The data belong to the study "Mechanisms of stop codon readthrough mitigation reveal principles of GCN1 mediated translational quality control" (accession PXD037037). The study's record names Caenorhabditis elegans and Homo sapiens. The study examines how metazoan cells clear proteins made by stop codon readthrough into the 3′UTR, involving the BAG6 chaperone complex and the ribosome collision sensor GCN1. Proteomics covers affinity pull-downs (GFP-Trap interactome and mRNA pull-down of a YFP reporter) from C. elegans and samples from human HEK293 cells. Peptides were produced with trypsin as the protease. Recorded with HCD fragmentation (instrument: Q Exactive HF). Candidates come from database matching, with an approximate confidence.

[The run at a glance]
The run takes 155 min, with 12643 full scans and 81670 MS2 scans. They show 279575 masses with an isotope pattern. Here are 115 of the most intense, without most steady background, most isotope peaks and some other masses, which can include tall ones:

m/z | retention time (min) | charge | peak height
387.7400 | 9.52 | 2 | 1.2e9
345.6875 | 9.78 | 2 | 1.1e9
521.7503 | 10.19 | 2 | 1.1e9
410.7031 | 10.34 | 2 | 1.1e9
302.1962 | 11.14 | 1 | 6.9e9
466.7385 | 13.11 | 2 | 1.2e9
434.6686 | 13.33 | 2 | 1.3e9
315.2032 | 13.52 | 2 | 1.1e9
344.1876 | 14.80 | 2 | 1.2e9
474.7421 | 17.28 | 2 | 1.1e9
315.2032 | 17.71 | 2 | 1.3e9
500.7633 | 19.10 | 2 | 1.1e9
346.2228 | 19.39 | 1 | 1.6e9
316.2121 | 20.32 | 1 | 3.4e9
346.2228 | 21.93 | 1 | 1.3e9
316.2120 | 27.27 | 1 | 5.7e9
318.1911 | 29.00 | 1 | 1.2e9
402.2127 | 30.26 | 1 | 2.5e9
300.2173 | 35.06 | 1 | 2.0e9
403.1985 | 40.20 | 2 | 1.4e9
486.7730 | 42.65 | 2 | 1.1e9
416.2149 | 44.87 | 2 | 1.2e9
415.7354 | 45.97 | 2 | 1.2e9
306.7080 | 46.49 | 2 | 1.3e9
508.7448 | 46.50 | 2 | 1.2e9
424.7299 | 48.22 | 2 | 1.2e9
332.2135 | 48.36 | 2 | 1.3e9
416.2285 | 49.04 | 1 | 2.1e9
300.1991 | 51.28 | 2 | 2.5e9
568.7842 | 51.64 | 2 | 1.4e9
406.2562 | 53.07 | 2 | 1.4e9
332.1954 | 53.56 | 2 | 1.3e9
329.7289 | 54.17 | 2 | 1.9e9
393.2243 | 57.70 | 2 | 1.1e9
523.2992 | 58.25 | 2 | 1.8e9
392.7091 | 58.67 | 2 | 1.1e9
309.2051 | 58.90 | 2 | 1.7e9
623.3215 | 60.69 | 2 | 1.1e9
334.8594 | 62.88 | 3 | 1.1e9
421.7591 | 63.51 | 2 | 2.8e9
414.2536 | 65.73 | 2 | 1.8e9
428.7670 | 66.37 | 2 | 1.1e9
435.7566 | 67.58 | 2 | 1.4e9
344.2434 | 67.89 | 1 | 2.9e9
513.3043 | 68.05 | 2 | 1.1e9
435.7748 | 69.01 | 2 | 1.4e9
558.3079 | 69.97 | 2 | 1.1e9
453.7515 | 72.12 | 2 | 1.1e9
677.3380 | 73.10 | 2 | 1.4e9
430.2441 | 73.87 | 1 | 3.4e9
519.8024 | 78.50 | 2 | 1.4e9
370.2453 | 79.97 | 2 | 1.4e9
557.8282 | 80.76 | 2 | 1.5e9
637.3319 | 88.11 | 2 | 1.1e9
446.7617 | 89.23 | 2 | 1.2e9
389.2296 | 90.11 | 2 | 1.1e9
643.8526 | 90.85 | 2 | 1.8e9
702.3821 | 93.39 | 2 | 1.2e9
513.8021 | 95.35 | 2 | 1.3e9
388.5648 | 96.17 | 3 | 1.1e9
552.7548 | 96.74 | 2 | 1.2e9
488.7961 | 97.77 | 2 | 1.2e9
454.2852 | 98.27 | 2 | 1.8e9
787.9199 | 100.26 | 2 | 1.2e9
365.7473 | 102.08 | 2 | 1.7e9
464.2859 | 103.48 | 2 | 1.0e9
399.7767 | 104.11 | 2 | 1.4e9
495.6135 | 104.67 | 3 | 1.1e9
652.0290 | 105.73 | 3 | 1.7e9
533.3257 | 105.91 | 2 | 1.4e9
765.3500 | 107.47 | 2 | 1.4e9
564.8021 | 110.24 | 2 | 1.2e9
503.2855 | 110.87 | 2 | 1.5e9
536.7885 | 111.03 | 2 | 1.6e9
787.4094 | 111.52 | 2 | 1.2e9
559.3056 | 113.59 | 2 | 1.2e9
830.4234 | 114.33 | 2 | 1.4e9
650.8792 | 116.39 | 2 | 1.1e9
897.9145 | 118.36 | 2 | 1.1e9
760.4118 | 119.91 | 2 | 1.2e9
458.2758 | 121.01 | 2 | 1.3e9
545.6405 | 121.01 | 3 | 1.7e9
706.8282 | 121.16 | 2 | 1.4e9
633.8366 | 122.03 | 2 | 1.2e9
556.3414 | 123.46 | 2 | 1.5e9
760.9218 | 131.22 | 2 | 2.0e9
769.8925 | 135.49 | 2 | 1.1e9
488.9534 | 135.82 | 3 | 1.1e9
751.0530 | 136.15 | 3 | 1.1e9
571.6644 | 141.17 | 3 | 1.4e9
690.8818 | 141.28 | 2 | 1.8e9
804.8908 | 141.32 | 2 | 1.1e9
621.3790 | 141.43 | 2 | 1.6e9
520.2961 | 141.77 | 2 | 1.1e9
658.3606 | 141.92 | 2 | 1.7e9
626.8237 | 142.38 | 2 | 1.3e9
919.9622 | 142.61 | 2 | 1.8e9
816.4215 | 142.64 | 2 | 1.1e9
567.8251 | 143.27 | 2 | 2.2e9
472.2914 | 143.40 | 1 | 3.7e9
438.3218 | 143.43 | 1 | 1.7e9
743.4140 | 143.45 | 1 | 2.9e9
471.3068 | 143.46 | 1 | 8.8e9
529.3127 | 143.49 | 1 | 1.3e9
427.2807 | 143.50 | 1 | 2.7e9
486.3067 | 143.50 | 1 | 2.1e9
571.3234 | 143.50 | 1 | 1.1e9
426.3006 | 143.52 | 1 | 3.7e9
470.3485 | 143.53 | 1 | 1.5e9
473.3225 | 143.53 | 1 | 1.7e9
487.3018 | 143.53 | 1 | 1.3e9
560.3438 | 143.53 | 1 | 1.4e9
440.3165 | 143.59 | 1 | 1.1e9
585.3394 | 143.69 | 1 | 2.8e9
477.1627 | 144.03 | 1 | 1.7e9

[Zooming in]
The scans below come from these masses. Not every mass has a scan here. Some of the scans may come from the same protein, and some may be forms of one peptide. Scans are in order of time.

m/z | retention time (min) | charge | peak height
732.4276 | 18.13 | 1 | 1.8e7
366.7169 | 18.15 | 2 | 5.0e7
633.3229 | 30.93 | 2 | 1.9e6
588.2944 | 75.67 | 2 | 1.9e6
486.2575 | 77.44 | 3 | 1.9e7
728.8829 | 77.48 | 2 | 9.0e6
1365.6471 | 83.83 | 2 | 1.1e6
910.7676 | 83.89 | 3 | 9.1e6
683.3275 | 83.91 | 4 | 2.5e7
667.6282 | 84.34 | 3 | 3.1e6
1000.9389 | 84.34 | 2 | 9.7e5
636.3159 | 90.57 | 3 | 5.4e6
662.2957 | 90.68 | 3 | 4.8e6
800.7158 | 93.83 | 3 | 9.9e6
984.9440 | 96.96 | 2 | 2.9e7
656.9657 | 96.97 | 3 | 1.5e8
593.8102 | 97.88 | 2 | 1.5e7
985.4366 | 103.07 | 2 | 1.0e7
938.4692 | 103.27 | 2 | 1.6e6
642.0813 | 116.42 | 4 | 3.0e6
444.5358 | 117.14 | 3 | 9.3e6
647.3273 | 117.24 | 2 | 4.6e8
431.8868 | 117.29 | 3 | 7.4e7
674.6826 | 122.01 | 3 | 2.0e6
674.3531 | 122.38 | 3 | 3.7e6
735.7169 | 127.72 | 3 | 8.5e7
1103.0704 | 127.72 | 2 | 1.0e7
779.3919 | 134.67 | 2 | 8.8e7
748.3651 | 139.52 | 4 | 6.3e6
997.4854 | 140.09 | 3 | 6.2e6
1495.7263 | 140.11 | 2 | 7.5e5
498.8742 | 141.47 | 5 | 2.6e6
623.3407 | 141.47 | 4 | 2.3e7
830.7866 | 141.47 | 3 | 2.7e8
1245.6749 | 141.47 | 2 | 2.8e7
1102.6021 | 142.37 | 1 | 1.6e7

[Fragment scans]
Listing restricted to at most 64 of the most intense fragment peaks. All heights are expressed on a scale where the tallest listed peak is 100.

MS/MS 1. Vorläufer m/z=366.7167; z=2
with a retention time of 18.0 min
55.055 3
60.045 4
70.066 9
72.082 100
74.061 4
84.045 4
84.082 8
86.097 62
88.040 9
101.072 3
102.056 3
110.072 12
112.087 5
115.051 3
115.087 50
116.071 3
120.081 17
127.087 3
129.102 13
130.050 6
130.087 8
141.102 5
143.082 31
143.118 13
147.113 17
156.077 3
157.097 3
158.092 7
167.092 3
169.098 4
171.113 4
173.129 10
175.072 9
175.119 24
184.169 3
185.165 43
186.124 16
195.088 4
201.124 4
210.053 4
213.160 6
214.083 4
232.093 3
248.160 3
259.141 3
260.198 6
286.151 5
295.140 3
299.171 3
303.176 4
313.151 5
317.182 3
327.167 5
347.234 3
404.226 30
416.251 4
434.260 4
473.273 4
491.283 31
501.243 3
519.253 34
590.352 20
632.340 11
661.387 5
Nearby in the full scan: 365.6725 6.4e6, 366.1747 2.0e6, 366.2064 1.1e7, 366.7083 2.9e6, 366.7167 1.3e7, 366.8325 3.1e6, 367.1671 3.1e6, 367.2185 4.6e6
Labelled peaks:
mz,ion
147.11,y1
260.20,y2
347.23,y3
434.26,y4
491.28,y5
590.35,y6
661.39,y7
143.08,b2
299.17,b4
129.10,y1-18
130.09,y1-17
416.25,y4-18
473.27,y5-18
115.09,a2
143.12,int(AV-28)
157.10,int(VG)
171.11,int(AV)
173.13,int(SI-28)
175.07,int(SS)
201.12,int(SI)
214.08,int(GSS-18)
232.09,int(GSS)
60.05,immonium S
72.08,immonium V
84.08,immonium K-17
86.10,immonium L/I
Best hit: AAVGSSIK
Estimated probability: 0.99
From: Small ribosomal subunit protein RACK1 (rack-1, Q21215)

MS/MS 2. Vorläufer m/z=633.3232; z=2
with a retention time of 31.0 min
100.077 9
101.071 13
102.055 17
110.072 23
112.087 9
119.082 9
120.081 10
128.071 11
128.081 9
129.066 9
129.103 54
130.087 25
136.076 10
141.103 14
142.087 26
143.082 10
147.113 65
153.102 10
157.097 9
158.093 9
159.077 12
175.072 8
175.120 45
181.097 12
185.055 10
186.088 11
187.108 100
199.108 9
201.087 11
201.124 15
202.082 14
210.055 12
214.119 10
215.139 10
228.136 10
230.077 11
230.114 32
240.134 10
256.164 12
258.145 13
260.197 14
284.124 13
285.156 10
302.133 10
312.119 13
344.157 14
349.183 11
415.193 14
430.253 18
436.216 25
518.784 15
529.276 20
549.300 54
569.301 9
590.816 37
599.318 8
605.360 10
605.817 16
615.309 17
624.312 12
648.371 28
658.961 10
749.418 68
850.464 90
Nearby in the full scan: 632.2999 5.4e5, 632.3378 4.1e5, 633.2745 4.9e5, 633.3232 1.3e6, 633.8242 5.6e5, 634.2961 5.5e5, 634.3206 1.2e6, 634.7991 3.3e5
Labelled peaks:
mz,ion
175.12,y1
349.18,y3
436.22,y4
549.30,y5
648.37,y6
749.42,y7
850.46,y8
518.78,y9^2
230.08,b2
158.09,y1-17
202.08,a2
624.31,parent-18^2
112.09,immonium R-17
Best hit: NDK[+58.0055]TTVLSSSR
Estimated probability: 0.75
From: Small ribosomal subunit protein RACK1 (rack-1, Q21215), if the peptide is right

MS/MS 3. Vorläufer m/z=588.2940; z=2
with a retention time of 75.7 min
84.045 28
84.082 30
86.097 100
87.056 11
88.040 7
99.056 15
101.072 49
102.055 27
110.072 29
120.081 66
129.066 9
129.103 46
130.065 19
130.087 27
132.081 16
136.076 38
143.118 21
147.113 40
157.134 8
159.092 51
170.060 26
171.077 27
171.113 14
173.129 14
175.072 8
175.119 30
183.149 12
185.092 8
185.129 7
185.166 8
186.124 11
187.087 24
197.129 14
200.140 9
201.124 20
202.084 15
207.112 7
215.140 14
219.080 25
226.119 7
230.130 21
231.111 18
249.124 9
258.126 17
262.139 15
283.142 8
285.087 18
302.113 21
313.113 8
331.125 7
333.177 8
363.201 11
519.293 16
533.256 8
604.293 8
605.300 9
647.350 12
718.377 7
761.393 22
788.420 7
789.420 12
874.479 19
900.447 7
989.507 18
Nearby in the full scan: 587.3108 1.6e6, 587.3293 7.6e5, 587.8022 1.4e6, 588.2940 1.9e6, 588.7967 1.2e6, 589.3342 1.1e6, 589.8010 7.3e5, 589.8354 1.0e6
Labelled peaks:
mz,ion
175.12,y1
363.20,y3
519.29,y5
647.35,y6
761.39,y7
874.48,y8
989.51,y9
302.11,b2
84.05,immonium Q-17
86.10,immonium L/I
87.06,immonium N
88.04,immonium D
101.07,immonium Q
159.09,immonium W
Best hit: WDLNQGVSTR
Estimated probability: 0.98
From: Small ribosomal subunit protein RACK1 (rack-1, Q21215)

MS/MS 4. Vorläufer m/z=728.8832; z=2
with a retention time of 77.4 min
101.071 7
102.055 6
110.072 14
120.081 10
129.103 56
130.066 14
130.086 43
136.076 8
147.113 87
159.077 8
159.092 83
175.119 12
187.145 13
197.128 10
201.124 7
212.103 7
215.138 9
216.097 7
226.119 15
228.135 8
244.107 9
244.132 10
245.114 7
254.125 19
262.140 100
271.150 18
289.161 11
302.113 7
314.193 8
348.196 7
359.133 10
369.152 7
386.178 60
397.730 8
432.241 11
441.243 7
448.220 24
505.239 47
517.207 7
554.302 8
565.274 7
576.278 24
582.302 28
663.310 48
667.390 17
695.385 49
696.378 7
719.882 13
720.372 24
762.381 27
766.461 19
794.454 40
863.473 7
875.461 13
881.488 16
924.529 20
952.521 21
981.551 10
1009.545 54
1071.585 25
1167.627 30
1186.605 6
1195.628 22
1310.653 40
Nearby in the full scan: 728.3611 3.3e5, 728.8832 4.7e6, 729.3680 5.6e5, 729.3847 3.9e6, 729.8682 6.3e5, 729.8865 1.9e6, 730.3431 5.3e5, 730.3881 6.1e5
Labelled peaks:
mz,ion
147.11,y1
262.14,y2
448.22,y3
505.24,y4
576.28,y5
663.31,y6
762.38,y7
875.46,y8
1071.59,y10
1186.61,y11
271.15,b2
386.18,b3
582.30,b5
695.39,b6
348.20,b6^2
794.45,b7
397.73,b7^2
881.49,b8
441.24,b8^2
952.52,b9
1009.55,b10
1195.63,b11
1310.65,b12
129.10,y1-18
130.09,y1-17
244.13,y2-18
245.11,y2-17
254.13,b2-17
369.15,b3-17
565.27,b5-17
863.47,b8-18
432.24,b8-18^2
554.30,a5
667.39,a6
766.46,a7
924.53,a9
981.55,a10
1167.63,a11
719.88,parent-18^2
720.37,parent-17^2
159.08,int(SA)
197.13,int(PV)
216.10,int(SAG)
244.11,int(GW)
302.11,int(WD)
359.13,int(GWD)
159.09,immonium W
Best hit: NRDPVIVSAGWDK
Estimated probability: 0.99
From: Small ribosomal subunit protein RACK1 (rack-1, Q21215)

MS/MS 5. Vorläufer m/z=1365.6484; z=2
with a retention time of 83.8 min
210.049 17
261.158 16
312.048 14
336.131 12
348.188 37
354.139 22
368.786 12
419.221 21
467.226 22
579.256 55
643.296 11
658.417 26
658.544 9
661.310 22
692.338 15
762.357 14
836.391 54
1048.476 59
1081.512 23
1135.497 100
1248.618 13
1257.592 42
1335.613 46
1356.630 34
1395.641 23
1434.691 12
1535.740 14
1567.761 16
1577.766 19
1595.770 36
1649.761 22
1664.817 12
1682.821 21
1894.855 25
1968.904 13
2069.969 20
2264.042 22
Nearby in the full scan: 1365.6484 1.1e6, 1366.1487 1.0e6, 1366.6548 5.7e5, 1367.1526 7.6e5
Labelled peaks:
mz,ion
261.16,y3
348.19,y4
419.22,y5
579.26,y6
692.34,y7
836.39,y9
1048.48,y11
1135.50,y12
1335.61,y14
1434.69,y15
1535.74,y16
1649.76,y17
1968.90,y20
2069.97,y21
2264.04,y23
1257.59,y25^2
354.14,b3
467.23,b4
661.31,b6
762.36,b7
1081.51,b10
1395.64,b13
1595.77,b15
1682.82,b16
1894.86,y19-17
1248.62,y25-18^2
336.13,b3-18
643.30,b6-18
1577.77,b15-18
1664.82,b16-18
1356.63,parent-18^2
Best hit: TN[+0.9840]HIGHTGYVNTVTVSPDGSLC[+57.0215]ASGGK
Estimated probability: 0.95
From: Small ribosomal subunit protein RACK1 (rack-1, Q21215)

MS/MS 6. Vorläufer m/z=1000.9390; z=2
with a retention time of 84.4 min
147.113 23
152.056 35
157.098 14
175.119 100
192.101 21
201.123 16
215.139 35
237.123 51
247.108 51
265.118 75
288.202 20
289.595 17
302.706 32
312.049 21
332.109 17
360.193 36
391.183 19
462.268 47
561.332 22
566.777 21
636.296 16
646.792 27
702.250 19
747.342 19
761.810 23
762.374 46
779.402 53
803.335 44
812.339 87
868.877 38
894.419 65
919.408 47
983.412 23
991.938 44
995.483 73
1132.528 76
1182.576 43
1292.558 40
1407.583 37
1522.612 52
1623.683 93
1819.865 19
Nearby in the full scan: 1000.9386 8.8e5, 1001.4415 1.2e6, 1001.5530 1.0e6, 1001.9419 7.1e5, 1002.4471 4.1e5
Labelled peaks:
mz,ion
175.12,y1
462.27,y4
561.33,y5
779.40,y6
894.42,y7
995.48,y8
1132.53,y9
566.78,y9^2
1292.56,y10
646.79,y10^2
1407.58,y11
1522.61,y12
761.81,y12^2
1623.68,y13
812.34,y13^2
868.88,y14^2
919.41,y15^2
265.12,b2
762.37,y6-17
803.34,y13-18^2
247.11,b2-18
360.19,b3-18
237.12,a2
991.94,parent-18^2
201.12,int(TV)
215.14,int(TI)
332.11,int(TDD)
Best hit: YTITDDC[+57.0215]HTDW[+31.9898]VSTVR
Estimated probability: 0.90
From: Small ribosomal subunit protein RACK1 (rack-1, Q21215)

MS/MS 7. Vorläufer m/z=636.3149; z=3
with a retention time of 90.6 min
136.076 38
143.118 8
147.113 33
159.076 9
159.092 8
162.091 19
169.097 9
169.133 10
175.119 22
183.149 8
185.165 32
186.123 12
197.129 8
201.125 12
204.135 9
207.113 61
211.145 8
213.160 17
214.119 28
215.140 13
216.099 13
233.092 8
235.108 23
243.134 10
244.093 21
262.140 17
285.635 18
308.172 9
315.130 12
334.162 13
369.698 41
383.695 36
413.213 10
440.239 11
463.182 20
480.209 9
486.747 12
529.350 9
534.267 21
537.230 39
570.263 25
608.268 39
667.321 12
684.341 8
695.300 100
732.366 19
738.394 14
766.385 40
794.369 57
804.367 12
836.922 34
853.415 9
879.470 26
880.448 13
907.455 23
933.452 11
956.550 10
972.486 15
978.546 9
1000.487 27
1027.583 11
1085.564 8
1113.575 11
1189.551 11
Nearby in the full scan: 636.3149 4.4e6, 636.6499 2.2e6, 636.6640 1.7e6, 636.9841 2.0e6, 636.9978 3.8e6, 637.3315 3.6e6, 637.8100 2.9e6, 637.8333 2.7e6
Labelled peaks:
mz,ion
147.11,y1
262.14,y2
480.21,y3
537.23,y4
608.27,y5
695.30,y6
794.37,y7
907.46,y8
836.92,y15^2
235.11,b2
804.37,b7
1000.49,b9
1113.58,b10
463.18,y3-17
1085.56,y10-18
207.11,a2
972.49,a9
159.08,int(SA)
169.13,int(PV-28)
185.17,int(VI-28)
197.13,int(PV)
213.16,int(VI)
216.10,int(SAG)
570.26,int(PSNRD)
667.32,int(PSNRDP)
159.09,immonium W
Best hit: FSPSNRDPVIVSAGW[+31.9898]DK
Estimated probability: 0.90
From: Small ribosomal subunit protein RACK1 (rack-1, Q21215)

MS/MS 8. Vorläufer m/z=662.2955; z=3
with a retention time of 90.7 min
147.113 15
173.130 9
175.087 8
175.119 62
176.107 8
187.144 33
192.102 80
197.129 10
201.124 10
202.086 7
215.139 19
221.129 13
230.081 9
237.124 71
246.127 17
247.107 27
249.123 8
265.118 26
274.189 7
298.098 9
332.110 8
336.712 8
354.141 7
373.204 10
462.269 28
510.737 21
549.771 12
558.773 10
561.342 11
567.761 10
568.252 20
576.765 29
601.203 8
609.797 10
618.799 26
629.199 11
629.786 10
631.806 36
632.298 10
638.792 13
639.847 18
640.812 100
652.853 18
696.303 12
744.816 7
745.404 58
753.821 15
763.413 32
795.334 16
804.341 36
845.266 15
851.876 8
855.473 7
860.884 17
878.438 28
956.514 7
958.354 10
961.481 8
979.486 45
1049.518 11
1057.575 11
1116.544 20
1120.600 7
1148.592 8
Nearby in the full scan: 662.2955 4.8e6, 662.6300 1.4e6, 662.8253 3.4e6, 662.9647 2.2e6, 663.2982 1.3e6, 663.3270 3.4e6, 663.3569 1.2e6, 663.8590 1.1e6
Compared with scan 6, the neutral mass is about 16.00 Da lighter. Recurring here: that scan's b2, y1, y4 and y5. Shifted by that mass, divided by the ion's charge: that scan's y6 to 763.41, y7 to 878.44, y8 to 979.49, y9 to 1116.54, y9^2 to 558.77.
Labelled peaks:
mz,ion
175.12,y1
274.19,y2
462.27,y4
561.34,y5
763.41,y6
878.44,y7
979.49,y8
1116.54,y9
558.77,y9^2
638.79,y10^2
696.30,y11^2
753.82,y12^2
804.34,y13^2
860.88,y14^2
265.12,b2
745.40,y6-18
373.20,y6-18^2
961.48,y8-18
549.77,y9-18^2
629.79,y10-18^2
744.82,y12-18^2
795.33,y13-18^2
851.88,y14-18^2
247.11,b2-18
237.12,a2
173.13,int(TV-28)
187.14,int(TI-28)
197.13,int(TI-18)
201.12,int(TV)
215.14,int(TI)
298.10,int(C[+57.0215]H)
332.11,int(TDD)
354.14,int(HTD)
Best hit: YTITDDC[+57.0215]HTDW[+15.9949]VSTVR
Estimated probability: 0.90
From: Small ribosomal subunit protein RACK1 (rack-1, Q21215)

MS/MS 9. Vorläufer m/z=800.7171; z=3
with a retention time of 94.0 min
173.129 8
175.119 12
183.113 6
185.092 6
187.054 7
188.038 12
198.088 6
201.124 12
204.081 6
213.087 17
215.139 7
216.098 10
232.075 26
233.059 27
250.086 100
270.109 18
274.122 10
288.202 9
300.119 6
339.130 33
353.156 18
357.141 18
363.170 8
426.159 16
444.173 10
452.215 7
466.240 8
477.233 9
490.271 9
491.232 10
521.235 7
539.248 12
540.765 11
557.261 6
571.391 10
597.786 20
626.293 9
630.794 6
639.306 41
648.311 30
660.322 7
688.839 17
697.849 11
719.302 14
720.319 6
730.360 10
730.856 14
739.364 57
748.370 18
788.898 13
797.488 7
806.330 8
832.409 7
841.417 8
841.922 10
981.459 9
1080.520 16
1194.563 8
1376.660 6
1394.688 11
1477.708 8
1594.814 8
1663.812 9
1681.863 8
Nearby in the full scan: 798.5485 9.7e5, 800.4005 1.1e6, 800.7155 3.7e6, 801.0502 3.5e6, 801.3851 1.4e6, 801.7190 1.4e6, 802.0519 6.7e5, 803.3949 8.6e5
Labelled peaks:
mz,ion
250.09,y2
363.17,y3
719.30,y7
806.33,y8
216.10,b2
353.16,b3
466.24,b4
660.32,b6
981.46,b9
491.23,b9^2
1080.52,b10
540.77,b10^2
1194.56,b11
597.79,b11^2
648.31,b12^2
1394.69,b13
697.85,b13^2
748.37,b14^2
1594.81,b15
841.42,b16^2
232.08,y2-18
198.09,b2-18
639.31,b12-18^2
1376.66,b13-18
688.84,b13-18^2
1477.71,b14-18
739.36,b14-18^2
788.90,b15-18^2
1663.81,b16-18
832.41,b16-18^2
173.13,int(TV-28)
183.11,int(TV-18)
185.09,int(SP)
201.12,int(TV)
213.09,int(PD)
270.11,int(PDG)
274.12,int(LC[+57.0215])
300.12,int(SPD)
357.14,int(SPDG)
841.92,b16^2+i
Best hit: TNHIGHTGYVNTVTVSPDGSLC[+57.0215]A
Estimated probability: 0.99
From: Small ribosomal subunit protein RACK1 (rack-1, Q21215)

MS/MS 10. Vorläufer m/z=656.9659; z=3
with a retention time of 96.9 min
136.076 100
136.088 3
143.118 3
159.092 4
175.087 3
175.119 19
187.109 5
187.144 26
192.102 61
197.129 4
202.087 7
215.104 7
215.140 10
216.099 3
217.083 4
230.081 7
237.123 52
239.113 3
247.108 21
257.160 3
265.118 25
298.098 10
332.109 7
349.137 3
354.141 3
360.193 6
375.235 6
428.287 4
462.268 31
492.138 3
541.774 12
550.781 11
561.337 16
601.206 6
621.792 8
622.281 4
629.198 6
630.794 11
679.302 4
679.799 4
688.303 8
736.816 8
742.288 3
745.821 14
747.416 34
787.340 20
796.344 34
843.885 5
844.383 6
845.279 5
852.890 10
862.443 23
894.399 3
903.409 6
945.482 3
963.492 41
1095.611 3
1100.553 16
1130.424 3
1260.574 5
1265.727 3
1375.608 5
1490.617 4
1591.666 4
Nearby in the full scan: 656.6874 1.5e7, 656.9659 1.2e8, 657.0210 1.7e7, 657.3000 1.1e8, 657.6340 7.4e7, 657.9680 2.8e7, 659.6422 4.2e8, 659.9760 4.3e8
Against scan 8, the neutral mass is about 15.99 Da lighter. Shared peaks include scan 8's b2, y1, y4 and y5. Moved by the same mass, divided by the ion's charge: scan 8's y6 to 747.42, y7 to 862.44, y8 to 963.49, y9 to 1100.55, y9^2 to 550.78.
Labelled peaks:
mz,ion
175.12,y1
375.24,y3
462.27,y4
561.34,y5
747.42,y6
862.44,y7
963.49,y8
1100.55,y9
550.78,y9^2
1260.57,y10
630.79,y10^2
1375.61,y11
688.30,y11^2
745.82,y12^2
796.34,y13^2
852.89,y14^2
903.41,y15^2
265.12,b2
257.16,y2-17
945.48,y8-18
541.77,y9-18^2
621.79,y10-18^2
622.28,y10-17^2
679.30,y11-18^2
679.80,y11-17^2
736.82,y12-18^2
787.34,y13-18^2
843.89,y14-18^2
894.40,y15-18^2
247.11,b2-18
360.19,b3-18
237.12,a2
187.11,int(VS)
187.14,int(TI-28)
197.13,int(TI-18)
215.14,int(TI)
217.08,int(TD)
239.11,int(HT)
298.10,int(C[+57.0215]H)
332.11,int(TDD)
354.14,int(HTD)
492.14,int(TDDC[+57.0215])
136.08,immonium Y
159.09,immonium W
844.38,y14-18^2+i
Best hit: YTITDDC[+57.0215]HTDWVSTVR
Estimated probability: 0.99
From: Small ribosomal subunit protein RACK1 (rack-1, Q21215)

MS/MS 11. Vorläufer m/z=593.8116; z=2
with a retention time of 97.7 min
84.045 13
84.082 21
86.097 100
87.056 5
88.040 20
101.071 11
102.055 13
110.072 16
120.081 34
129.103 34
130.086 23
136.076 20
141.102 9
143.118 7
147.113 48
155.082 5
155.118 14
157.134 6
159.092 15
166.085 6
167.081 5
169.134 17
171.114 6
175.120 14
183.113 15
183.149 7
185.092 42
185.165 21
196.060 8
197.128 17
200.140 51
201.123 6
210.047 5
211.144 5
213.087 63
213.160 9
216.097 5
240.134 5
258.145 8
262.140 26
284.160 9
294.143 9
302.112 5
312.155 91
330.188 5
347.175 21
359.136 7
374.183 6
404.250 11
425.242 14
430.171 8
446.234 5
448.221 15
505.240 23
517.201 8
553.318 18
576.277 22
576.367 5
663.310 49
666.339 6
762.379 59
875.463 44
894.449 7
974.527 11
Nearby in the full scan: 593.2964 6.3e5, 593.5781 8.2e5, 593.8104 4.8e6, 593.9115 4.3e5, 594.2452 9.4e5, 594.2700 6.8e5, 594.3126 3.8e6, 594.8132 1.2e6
Against scan 4, the neutral mass is about 270.14 Da lighter. Recurring here: scan 4's y1, y2, y3, y4, y5, y6, y7 and y8. Moved by the same mass: that scan's b5 to 312.16 (b3 here), b6 to 425.24 (b4 here).
Labelled peaks:
mz,ion
147.11,y1
262.14,y2
448.22,y3
505.24,y4
576.28,y5
663.31,y6
762.38,y7
875.46,y8
974.53,y9
213.09,b2
312.16,b3
425.24,b4
129.10,y1-18
130.09,y1-17
294.14,b3-18
88.04,a1
185.09,a2
284.16,a3
169.13,int(PV-28)
185.17,int(VI-28)
197.13,int(PV)
213.16,int(VI)
216.10,int(SAG)
240.13,int(VSA-18)
258.15,int(VSA)
302.11,int(WD)
359.14,int(GWD)
430.17,int(AGWD)
84.08,immonium K-17
86.10,immonium L/I
159.09,immonium W
Best hit: DPVIVSAGWDK
Estimated probability: 0.99
From: Small ribosomal subunit protein RACK1 (rack-1, Q21215)

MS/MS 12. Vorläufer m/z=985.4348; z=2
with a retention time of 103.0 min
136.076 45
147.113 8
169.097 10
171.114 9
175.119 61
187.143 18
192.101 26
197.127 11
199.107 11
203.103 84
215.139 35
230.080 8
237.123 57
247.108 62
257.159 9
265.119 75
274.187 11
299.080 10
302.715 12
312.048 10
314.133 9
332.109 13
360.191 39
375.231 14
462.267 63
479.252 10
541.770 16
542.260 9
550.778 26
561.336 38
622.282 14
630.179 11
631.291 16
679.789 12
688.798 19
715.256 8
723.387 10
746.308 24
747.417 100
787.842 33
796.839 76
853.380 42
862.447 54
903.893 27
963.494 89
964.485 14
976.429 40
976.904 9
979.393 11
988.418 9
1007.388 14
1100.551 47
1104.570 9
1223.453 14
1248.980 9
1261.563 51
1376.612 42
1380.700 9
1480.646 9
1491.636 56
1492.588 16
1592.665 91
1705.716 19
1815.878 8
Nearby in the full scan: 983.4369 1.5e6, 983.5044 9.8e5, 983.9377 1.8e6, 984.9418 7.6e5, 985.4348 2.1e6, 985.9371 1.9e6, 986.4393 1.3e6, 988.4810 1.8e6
Labelled peaks: nothing assigned
Best hit: none found

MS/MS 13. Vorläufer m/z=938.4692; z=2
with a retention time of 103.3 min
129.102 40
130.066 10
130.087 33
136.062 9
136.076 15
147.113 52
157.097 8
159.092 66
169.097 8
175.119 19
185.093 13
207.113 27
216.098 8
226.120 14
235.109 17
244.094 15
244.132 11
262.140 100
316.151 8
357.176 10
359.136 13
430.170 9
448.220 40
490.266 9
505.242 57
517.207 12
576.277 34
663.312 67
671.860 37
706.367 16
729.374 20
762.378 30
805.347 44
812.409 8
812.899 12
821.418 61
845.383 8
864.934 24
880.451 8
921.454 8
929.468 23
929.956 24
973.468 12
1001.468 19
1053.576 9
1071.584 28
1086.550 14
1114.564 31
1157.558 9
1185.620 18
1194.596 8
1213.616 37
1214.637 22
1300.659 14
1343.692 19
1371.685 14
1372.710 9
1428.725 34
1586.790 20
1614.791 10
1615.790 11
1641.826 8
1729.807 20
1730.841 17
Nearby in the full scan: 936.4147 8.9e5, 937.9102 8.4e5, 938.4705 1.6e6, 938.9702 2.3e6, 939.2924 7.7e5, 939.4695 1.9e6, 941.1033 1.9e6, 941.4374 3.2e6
Relative to scan 7, this peptide measures about 31.00 Da lighter. The peaks in common include that scan's b2, y1 and y2. Moved by the same mass, divided by the ion's charge: scan 7's y15^2 to 821.42.
Labelled peaks:
mz,ion
147.11,y1
262.14,y2
448.22,y3
505.24,y4
576.28,y5
663.31,y6
762.38,y7
1071.58,y10
671.86,y12^2
729.37,y13^2
1641.83,y15
821.42,y15^2
864.93,y16^2
235.11,b2
805.35,b7
1001.47,b9
1114.56,b10
1213.62,b11
1300.66,b12
1371.69,b13
1428.73,b14
1614.79,b15
1729.81,b16
129.10,y1-18
130.09,y1-17
244.13,y2-18
1053.58,y10-18
812.41,y15-18^2
812.90,y15-17^2
207.11,a2
973.47,a9
1185.62,a11
1343.69,a13
1586.79,a15
929.47,parent-18^2
929.96,parent-17^2
157.10,int(SP-28)
185.09,int(SP)
216.10,int(SAG)
359.14,int(GWD)
430.17,int(AGWD)
159.09,immonium W
1615.79,b15+i
Best hit: FSPSN[+0.9840]RDPVIVSAGWDK
Estimated probability: 0.90
From: Small ribosomal subunit protein RACK1 (rack-1, Q21215)

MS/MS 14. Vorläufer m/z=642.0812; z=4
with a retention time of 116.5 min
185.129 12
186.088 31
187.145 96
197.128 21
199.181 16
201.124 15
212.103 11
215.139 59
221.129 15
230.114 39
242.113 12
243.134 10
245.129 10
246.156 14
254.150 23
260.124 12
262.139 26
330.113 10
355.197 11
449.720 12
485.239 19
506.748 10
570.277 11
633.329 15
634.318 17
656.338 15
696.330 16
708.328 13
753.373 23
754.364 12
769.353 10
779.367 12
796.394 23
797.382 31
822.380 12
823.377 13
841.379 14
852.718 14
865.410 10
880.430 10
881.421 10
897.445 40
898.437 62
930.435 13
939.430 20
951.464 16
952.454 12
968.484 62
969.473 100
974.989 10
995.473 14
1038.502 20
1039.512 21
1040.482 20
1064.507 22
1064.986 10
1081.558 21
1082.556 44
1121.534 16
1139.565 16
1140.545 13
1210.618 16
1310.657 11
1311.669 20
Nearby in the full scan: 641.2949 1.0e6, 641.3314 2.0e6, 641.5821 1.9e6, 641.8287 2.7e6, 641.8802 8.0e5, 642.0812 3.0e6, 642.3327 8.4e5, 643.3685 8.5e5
Labelled peaks:
mz,ion
262.14,y2
634.32,y5
797.38,y6
898.44,y7
449.72,y7^2
969.47,y8
485.24,y8^2
1082.56,y9
1210.62,y10
1311.67,y11
656.34,y11^2
974.99,y17^2
1039.51,y18^2
215.14,b2
779.37,y6-18
880.43,y7-18
881.42,y7-17
951.46,y8-18
952.45,y8-17
197.13,b2-18
254.15,b3-18
355.20,b4-18
187.15,a2
185.13,int(IA)
201.12,int(VT)
212.10,int(TQ-18)
230.11,int(TQ)
243.13,int(LE)
Best hit: LTGTLEGHTGWVTQIATYTRN[+0.9840]DK with an M+2 precursor
Estimated probability: 0.85
Competing matches: LTGTLEGHTGWVTQ[+0.9840]IATYTRNDK with an M+2 precursor (0.05)
From: Small ribosomal subunit protein RACK1 (rack-1, Q21215)

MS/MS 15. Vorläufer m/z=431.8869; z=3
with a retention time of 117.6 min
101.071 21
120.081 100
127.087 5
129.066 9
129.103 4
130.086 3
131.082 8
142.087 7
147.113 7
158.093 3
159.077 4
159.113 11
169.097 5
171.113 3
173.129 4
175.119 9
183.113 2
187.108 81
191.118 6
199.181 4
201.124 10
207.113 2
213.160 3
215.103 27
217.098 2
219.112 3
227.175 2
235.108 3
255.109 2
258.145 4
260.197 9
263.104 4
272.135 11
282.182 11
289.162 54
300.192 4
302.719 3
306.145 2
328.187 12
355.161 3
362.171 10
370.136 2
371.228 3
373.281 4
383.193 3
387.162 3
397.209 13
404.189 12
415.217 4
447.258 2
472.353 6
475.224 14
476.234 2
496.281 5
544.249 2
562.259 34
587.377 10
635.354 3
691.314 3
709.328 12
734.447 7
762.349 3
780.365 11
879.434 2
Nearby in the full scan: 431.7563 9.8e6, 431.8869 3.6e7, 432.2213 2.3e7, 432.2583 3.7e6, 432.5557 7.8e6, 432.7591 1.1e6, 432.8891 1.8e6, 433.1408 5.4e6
Labelled peaks:
mz,ion
175.12,y1
289.16,y2
404.19,y3
475.22,y4
562.26,y5
709.33,y6
780.37,y7
879.43,y8
215.10,b2
328.19,b3
415.22,b4
158.09,y1-17
272.14,y2-17
387.16,y3-17
544.25,y5-18
691.31,y6-18
762.35,y7-18
397.21,b4-18
496.28,b5-18
187.11,a2
300.19,a3
131.08,int(SA-28)
159.08,int(SA)
171.11,int(VA)
173.13,int(LS-28)
183.11,int(LS-18)
191.12,int(AF-28)
201.12,int(LS)
207.11,int(FS-28)
213.16,int(VL)
217.10,int(FS-18)
219.11,int(AF)
235.11,int(FS)
258.15,int(SVA)
306.15,int(AFS)
371.23,int(LSVA)
120.08,immonium F
Best hit: DVLSVAFSADNR
Estimated probability: 0.99
From: Small ribosomal subunit protein RACK1 (rack-1, Q21215)

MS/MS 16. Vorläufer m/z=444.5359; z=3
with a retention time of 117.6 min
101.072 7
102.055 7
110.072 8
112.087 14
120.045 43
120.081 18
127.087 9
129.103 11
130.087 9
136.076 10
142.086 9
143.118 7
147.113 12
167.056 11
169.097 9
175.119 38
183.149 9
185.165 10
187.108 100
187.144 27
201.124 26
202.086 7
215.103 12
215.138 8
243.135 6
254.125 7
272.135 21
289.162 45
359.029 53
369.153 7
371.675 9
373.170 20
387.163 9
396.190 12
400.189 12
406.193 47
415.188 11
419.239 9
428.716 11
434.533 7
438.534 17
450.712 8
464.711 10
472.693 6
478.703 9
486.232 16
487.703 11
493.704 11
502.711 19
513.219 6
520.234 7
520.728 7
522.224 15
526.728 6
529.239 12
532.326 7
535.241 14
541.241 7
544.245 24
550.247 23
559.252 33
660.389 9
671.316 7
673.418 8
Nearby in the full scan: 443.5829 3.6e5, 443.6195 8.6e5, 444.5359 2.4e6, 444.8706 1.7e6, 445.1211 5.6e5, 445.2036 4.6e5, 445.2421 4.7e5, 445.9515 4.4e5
Labelled peaks: nothing assigned
Best hit: unknown

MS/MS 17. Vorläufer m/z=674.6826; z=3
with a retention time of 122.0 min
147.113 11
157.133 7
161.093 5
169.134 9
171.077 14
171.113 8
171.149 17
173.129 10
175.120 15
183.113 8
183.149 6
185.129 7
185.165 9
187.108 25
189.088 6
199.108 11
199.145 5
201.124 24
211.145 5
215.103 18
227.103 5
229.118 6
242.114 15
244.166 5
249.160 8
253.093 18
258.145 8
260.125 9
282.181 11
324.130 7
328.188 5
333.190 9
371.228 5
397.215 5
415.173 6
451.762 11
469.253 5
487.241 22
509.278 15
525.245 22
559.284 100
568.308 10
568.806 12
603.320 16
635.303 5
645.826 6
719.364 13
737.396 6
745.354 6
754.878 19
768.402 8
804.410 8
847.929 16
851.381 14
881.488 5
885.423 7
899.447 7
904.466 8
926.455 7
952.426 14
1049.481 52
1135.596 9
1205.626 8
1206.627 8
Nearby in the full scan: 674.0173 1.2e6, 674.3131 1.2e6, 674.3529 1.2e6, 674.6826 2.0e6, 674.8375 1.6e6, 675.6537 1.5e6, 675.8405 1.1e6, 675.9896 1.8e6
Against scan 15, the neutral mass is about 728.39 Da heavier. The peaks in common include scan 15's b2, b3 and y1.
Labelled peaks:
mz,ion
175.12,y1
451.76,y8^2
509.28,y9^2
645.83,y12^2
719.36,y13^2
754.88,y14^2
804.41,y15^2
847.93,y16^2
904.47,y17^2
603.32,y17^3
215.10,b2
328.19,b3
397.22,b4-18
187.11,a2
258.15,int(SVA)
371.23,int(LSVA)
Best hit: DVLSVAFSADN[+0.9840]RQIVSGSR
Estimated probability: 0.95
From: Small ribosomal subunit protein RACK1 (rack-1, Q21215)

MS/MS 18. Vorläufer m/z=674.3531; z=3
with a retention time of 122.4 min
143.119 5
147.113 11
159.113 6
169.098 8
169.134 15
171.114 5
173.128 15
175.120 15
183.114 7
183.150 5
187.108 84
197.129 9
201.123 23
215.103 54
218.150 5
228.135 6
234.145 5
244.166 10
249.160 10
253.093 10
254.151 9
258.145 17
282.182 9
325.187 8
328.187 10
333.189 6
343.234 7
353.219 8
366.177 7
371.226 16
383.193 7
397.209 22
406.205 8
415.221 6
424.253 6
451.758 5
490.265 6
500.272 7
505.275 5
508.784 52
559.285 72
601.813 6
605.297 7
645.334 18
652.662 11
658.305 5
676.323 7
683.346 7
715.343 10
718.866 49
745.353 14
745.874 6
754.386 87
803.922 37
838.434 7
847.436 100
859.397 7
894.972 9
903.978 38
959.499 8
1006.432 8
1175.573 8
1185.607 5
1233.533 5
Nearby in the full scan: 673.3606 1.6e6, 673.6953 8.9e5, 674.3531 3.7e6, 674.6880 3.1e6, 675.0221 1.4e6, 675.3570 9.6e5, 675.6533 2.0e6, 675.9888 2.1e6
Against scan 17, this peptide measures about 0.99 Da lighter. Recurring here: that scan's b2, b3, y1 and y8^2. Moved by the same mass, divided by the ion's charge: that scan's y9^2 to 508.78, y12^2 to 645.33, y13^2 to 718.87, y14^2 to 754.39, y15^2 to 803.92.
Labelled peaks:
mz,ion
175.12,y1
406.21,y4
505.28,y5
451.76,y8^2
508.78,y9^2
601.81,y11^2
645.33,y12^2
718.87,y13^2
754.39,y14^2
803.92,y15^2
847.44,y16^2
903.98,y17^2
215.10,b2
328.19,b3
415.22,b4
500.27,y9-17^2
1185.61,y11-17
745.87,y14-17^2
838.43,y16-18^2
894.97,y17-18^2
397.21,b4-18
187.11,a2
143.12,int(VA-28)
171.11,int(VA)
173.13,int(LS-28)
183.11,int(LS-18)
201.12,int(LS)
258.15,int(SVA)
Best hit: DVLSVAFSADNRQIVSGSR
Estimated probability: 0.99
From: Small ribosomal subunit protein RACK1 (rack-1, Q21215)

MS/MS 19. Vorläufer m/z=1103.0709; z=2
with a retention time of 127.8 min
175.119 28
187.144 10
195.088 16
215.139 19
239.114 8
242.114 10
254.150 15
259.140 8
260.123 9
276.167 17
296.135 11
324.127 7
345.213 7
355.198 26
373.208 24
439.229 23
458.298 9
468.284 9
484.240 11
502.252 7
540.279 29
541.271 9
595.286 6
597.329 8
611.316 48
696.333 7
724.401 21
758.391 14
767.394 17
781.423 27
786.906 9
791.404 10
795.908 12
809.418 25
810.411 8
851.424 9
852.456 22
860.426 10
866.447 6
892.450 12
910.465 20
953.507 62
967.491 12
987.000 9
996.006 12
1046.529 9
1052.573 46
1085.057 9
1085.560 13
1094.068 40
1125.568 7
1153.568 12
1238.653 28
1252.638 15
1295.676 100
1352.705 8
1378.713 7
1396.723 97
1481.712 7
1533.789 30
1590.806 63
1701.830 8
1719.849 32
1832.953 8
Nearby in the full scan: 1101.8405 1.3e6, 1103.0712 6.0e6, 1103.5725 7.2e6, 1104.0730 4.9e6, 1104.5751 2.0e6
Labelled peaks:
mz,ion
175.12,y1
276.17,y2
439.23,y3
540.28,y4
611.32,y5
724.40,y6
852.46,y7
953.51,y8
1052.57,y9
1238.65,y10
1295.68,y11
1396.72,y12
1533.79,y13
767.39,y13^2
1590.81,y14
795.91,y14^2
1719.85,y15
860.43,y15^2
996.01,y18^2
1046.53,y19^2
215.14,b2
373.21,b4
809.42,b8
910.47,b9
967.49,b10
484.24,b10^2
1153.57,b11
1252.64,b12
259.14,y2-17
1378.71,y12-18
758.39,y13-18^2
786.91,y14-18^2
1701.83,y15-18
851.42,y15-18^2
987.00,y18-18^2
254.15,b3-18
355.20,b4-18
468.28,b5-18
597.33,b6-18
791.40,b8-18
892.45,b9-18
187.14,a2
345.21,a4
781.42,a8
1125.57,a11
1094.07,parent-18^2
195.09,int(GH)
239.11,int(HT)
242.11,int(TGT-18)
260.12,int(TGT)
296.14,int(GHT)
Best hit: LTGTLEGHTGWVTQIATYTR
Estimated probability: 0.99
From: Small ribosomal subunit protein RACK1 (rack-1, Q21215)

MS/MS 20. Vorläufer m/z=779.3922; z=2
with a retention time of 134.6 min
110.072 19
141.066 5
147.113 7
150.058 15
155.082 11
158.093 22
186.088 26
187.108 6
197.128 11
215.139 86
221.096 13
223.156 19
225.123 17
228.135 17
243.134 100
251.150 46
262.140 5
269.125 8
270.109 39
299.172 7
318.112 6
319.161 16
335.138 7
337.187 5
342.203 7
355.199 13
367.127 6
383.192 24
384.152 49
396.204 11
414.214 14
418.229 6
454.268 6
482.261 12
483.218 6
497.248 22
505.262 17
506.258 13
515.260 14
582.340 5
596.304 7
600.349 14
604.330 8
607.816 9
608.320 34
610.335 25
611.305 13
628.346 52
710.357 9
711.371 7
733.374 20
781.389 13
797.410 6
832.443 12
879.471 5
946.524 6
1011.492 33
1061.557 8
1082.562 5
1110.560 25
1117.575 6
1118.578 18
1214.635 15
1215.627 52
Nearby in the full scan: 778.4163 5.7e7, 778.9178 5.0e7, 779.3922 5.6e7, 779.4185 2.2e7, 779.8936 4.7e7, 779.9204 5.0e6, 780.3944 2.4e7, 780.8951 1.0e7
Labelled peaks:
mz,ion
150.06,y1
221.10,y2
335.14,y3
251.15,b2
414.21,b3
515.26,b4
628.35,b5
1011.49,b9
1110.56,b10
318.11,y3-17
396.20,b3-18
497.25,b4-18
610.34,b5-18
223.16,a2
600.35,a5
1082.56,a10
269.13,int(PGN)
299.17,int(INA)
384.15,int(PGND)
483.22,int(PGNDV)
596.30,int(PGNDVI)
110.07,immonium H
Best hit: HLYTLPGNDVINAM
Estimated probability: 0.99
From: Small ribosomal subunit protein RACK1 (rack-1, Q21215)

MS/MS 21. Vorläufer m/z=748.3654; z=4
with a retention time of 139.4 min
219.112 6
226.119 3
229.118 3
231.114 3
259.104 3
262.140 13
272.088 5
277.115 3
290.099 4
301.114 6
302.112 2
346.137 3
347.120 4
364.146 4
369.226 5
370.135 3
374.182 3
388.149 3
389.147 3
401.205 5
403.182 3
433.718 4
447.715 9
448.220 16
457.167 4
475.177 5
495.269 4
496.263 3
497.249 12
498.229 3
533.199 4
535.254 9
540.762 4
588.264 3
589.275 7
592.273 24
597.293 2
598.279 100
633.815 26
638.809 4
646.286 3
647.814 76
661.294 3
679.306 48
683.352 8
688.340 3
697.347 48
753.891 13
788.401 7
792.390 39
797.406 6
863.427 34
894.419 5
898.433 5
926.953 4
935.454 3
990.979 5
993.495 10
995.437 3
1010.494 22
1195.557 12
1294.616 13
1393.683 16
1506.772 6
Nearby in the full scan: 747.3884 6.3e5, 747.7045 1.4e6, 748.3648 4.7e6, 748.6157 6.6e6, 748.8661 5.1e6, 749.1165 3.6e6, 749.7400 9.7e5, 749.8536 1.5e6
Labelled peaks:
mz,ion
262.14,y2
448.22,y3
535.25,y4
592.27,y5
679.31,y6
792.39,y7
863.43,y8
1010.49,y9
374.18,b7^2
894.42,b8
447.72,b8^2
993.50,b9
497.25,b9^2
540.76,b10^2
1195.56,b11
598.28,b11^2
1294.62,b12
647.81,b12^2
1393.68,b13
697.35,b13^2
1506.77,b14
753.89,b14^2
797.41,b15^2
898.43,b17^2
926.95,b18^2
990.98,b19^2
661.29,y6-18
589.28,b11-18^2
638.81,b12-18^2
688.34,b13-18^2
788.40,b15-18^2
219.11,int(FA)
272.09,int(SSD-18)
290.10,int(SSD)
301.11,int(DGQ)
302.11,int(WD)
347.12,int(SSDG)
388.15,int(SDGQ)
389.15,int(SWD)
401.21,int(VSDV)
403.18,int(ISSD)
Best hit: SLTGHNHFVSDVVISSDGQFALSGSWDK
Estimated probability: 0.99
From: Small ribosomal subunit protein RACK1 (rack-1, Q21215)

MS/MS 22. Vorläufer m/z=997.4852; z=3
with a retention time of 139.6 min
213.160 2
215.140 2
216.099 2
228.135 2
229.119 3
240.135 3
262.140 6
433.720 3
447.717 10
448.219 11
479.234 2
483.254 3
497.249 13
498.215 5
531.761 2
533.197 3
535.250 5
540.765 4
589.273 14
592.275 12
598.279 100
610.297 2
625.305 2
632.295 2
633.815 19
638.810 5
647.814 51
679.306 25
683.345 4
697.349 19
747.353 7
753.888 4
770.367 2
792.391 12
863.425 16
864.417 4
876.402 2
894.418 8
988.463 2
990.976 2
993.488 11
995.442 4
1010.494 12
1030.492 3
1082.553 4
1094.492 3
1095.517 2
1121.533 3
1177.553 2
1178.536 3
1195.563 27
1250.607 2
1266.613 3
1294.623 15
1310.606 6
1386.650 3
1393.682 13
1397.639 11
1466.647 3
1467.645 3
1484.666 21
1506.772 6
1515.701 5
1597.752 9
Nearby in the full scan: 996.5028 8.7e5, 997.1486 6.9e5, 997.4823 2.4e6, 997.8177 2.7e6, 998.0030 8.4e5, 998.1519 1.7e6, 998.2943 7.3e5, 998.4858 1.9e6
The same neutral mass as scan 21, at another charge and at about the same time. The peaks in common include scan 21's y2, y3, y4, y5, y6, y7, y8 and y9.
Labelled peaks:
mz,ion
262.14,y2
448.22,y3
535.25,y4
592.28,y5
679.31,y6
792.39,y7
863.43,y8
1010.49,y9
1310.61,y12
1397.64,y13
1484.67,y14
1597.75,y15
610.30,b6
747.35,b7
894.42,b8
447.72,b8^2
993.49,b9
497.25,b9^2
540.77,b10^2
1195.56,b11
598.28,b11^2
1294.62,b12
647.81,b12^2
1393.68,b13
697.35,b13^2
1506.77,b14
753.89,b14^2
990.98,b19^2
216.10,y3-17^2
1121.53,y10-17
1466.65,y14-18
1467.65,y14-17
1386.65,y26-18^2
876.40,b8-18
531.76,b10-18^2
1177.55,b11-18
1178.54,b11-17
589.27,b11-18^2
638.81,b12-18^2
213.16,int(VI)
215.14,int(LT)
Best hit: SLTGHNHFVSDVVISSDGQFALSGSWDK
Estimated probability: 0.99
From: Small ribosomal subunit protein RACK1 (rack-1, Q21215)

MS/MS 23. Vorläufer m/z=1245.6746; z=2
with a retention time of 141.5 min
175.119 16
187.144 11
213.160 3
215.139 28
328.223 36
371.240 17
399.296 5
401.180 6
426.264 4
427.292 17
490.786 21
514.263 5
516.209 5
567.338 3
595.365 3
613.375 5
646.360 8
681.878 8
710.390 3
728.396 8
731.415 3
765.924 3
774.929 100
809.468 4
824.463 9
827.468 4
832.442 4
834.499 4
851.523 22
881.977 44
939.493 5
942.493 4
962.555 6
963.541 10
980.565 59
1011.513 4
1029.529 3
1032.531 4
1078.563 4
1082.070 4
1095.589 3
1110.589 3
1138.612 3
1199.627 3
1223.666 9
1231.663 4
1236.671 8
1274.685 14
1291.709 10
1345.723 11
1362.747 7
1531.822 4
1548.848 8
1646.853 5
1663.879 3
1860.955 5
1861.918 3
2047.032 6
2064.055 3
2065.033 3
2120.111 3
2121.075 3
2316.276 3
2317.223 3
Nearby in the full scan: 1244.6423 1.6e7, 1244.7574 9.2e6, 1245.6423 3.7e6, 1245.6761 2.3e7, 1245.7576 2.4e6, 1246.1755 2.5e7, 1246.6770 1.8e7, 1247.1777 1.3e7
Labelled peaks:
mz,ion
175.12,y1
371.24,y3
851.52,y8
980.57,y9
1095.59,y10
1291.71,y12
646.36,y12^2
1362.75,y13
681.88,y13^2
731.42,y14^2
1548.85,y15
774.93,y15^2
1663.88,y16
832.44,y16^2
881.98,y17^2
939.49,y18^2
2064.06,y19
1032.53,y19^2
1082.07,y20^2
1138.61,y21^2
215.14,b2
328.22,b3
427.29,b4
613.38,b5
728.40,b6
827.47,b7
942.49,b8
1029.53,b9
1199.63,b11
2120.11,b20
567.34,y5-17
834.50,y8-17
962.56,y9-18
963.54,y9-17
1078.56,y10-17
1274.69,y12-17
1345.72,y13-17
1531.82,y15-17
765.92,y15-18^2
1646.85,y16-17
1860.96,y18-17
2047.03,y19-17
595.37,b5-18
710.39,b6-18
1011.51,b9-18
1110.59,b10-18
187.14,a2
399.30,a4
1236.67,parent-18^2
213.16,int(LV)
401.18,int(VWD)
514.26,int(LVWD)
516.21,int(WDVD)
Best hit: TILVWDVDSVAPVDEGPIGRPVR
Estimated probability: 0.99
From: Small ribosomal subunit protein RACK1 (rack-1, Q21215)

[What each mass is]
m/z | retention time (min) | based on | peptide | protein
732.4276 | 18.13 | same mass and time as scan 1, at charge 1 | AAVGSSIK | rack-1
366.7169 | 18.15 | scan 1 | AAVGSSIK | rack-1
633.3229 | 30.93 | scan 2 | NDK[+58.0055]TTVLSSSR (uncertain) | rack-1, if the peptide is right
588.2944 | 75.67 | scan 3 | WDLNQGVSTR | rack-1
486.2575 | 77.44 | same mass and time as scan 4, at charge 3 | NRDPVIVSAGWDK | rack-1
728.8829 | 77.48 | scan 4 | NRDPVIVSAGWDK | rack-1
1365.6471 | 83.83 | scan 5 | TN[+0.9840]HIGHTGYVNTVTVSPDGSLC[+57.0215]ASGGK | rack-1
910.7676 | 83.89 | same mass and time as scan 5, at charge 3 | TN[+0.9840]HIGHTGYVNTVTVSPDGSLC[+57.0215]ASGGK | rack-1
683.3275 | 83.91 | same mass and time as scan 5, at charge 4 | TN[+0.9840]HIGHTGYVNTVTVSPDGSLC[+57.0215]ASGGK | rack-1
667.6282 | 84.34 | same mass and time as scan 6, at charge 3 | YTITDDC[+57.0215]HTDW[+31.9898]VSTVR | rack-1
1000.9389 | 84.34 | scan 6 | YTITDDC[+57.0215]HTDW[+31.9898]VSTVR | rack-1
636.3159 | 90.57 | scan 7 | FSPSNRDPVIVSAGW[+31.9898]DK | rack-1
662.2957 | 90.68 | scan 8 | YTITDDC[+57.0215]HTDW[+15.9949]VSTVR | rack-1
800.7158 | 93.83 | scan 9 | TNHIGHTGYVNTVTVSPDGSLC[+57.0215]A | rack-1
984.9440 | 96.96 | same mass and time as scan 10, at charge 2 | YTITDDC[+57.0215]HTDWVSTVR | rack-1
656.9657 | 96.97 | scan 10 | YTITDDC[+57.0215]HTDWVSTVR | rack-1
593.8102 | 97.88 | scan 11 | DPVIVSAGWDK | rack-1
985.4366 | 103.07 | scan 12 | unassigned | -
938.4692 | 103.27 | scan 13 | FSPSN[+0.9840]RDPVIVSAGWDK | rack-1
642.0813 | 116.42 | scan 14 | LTGTLEGHTGWVTQIATYTRN[+0.9840]DK with an M+2 precursor | rack-1
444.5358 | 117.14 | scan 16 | unassigned | -
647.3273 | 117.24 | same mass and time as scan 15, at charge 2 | DVLSVAFSADNR | rack-1
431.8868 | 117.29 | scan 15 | DVLSVAFSADNR | rack-1
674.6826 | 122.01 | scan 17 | DVLSVAFSADN[+0.9840]RQIVSGSR | rack-1
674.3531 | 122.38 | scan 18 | DVLSVAFSADNRQIVSGSR | rack-1
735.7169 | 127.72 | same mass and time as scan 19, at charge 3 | LTGTLEGHTGWVTQIATYTR | rack-1
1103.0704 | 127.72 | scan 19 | LTGTLEGHTGWVTQIATYTR | rack-1
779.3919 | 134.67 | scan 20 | HLYTLPGNDVINAM | rack-1
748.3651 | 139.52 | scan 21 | SLTGHNHFVSDVVISSDGQFALSGSWDK | rack-1
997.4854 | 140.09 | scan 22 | SLTGHNHFVSDVVISSDGQFALSGSWDK | rack-1
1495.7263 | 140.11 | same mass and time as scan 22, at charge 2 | SLTGHNHFVSDVVISSDGQFALSGSWDK | rack-1
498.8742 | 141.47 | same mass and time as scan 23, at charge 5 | TILVWDVDSVAPVDEGPIGRPVR | rack-1
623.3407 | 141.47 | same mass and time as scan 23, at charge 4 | TILVWDVDSVAPVDEGPIGRPVR | rack-1
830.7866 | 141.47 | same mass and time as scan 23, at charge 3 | TILVWDVDSVAPVDEGPIGRPVR | rack-1
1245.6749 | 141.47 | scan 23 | TILVWDVDSVAPVDEGPIGRPVR | rack-1
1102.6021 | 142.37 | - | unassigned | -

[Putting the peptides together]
- Scans 1, 3, 4, 5, 6, 7, 8, 9, 10, 11, 13, 14, 15, 17, 18, 19, 20, 21, 22 and 23: 15 peptides of Small ribosomal subunit protein RACK1 (rack-1, Q21215). These scans cover residues 8-30, 41-91, 96-105, 113-131, 146-178, 192-218, 232-245 and 256-263 of its 325 residues. Scan 2 may belong here too.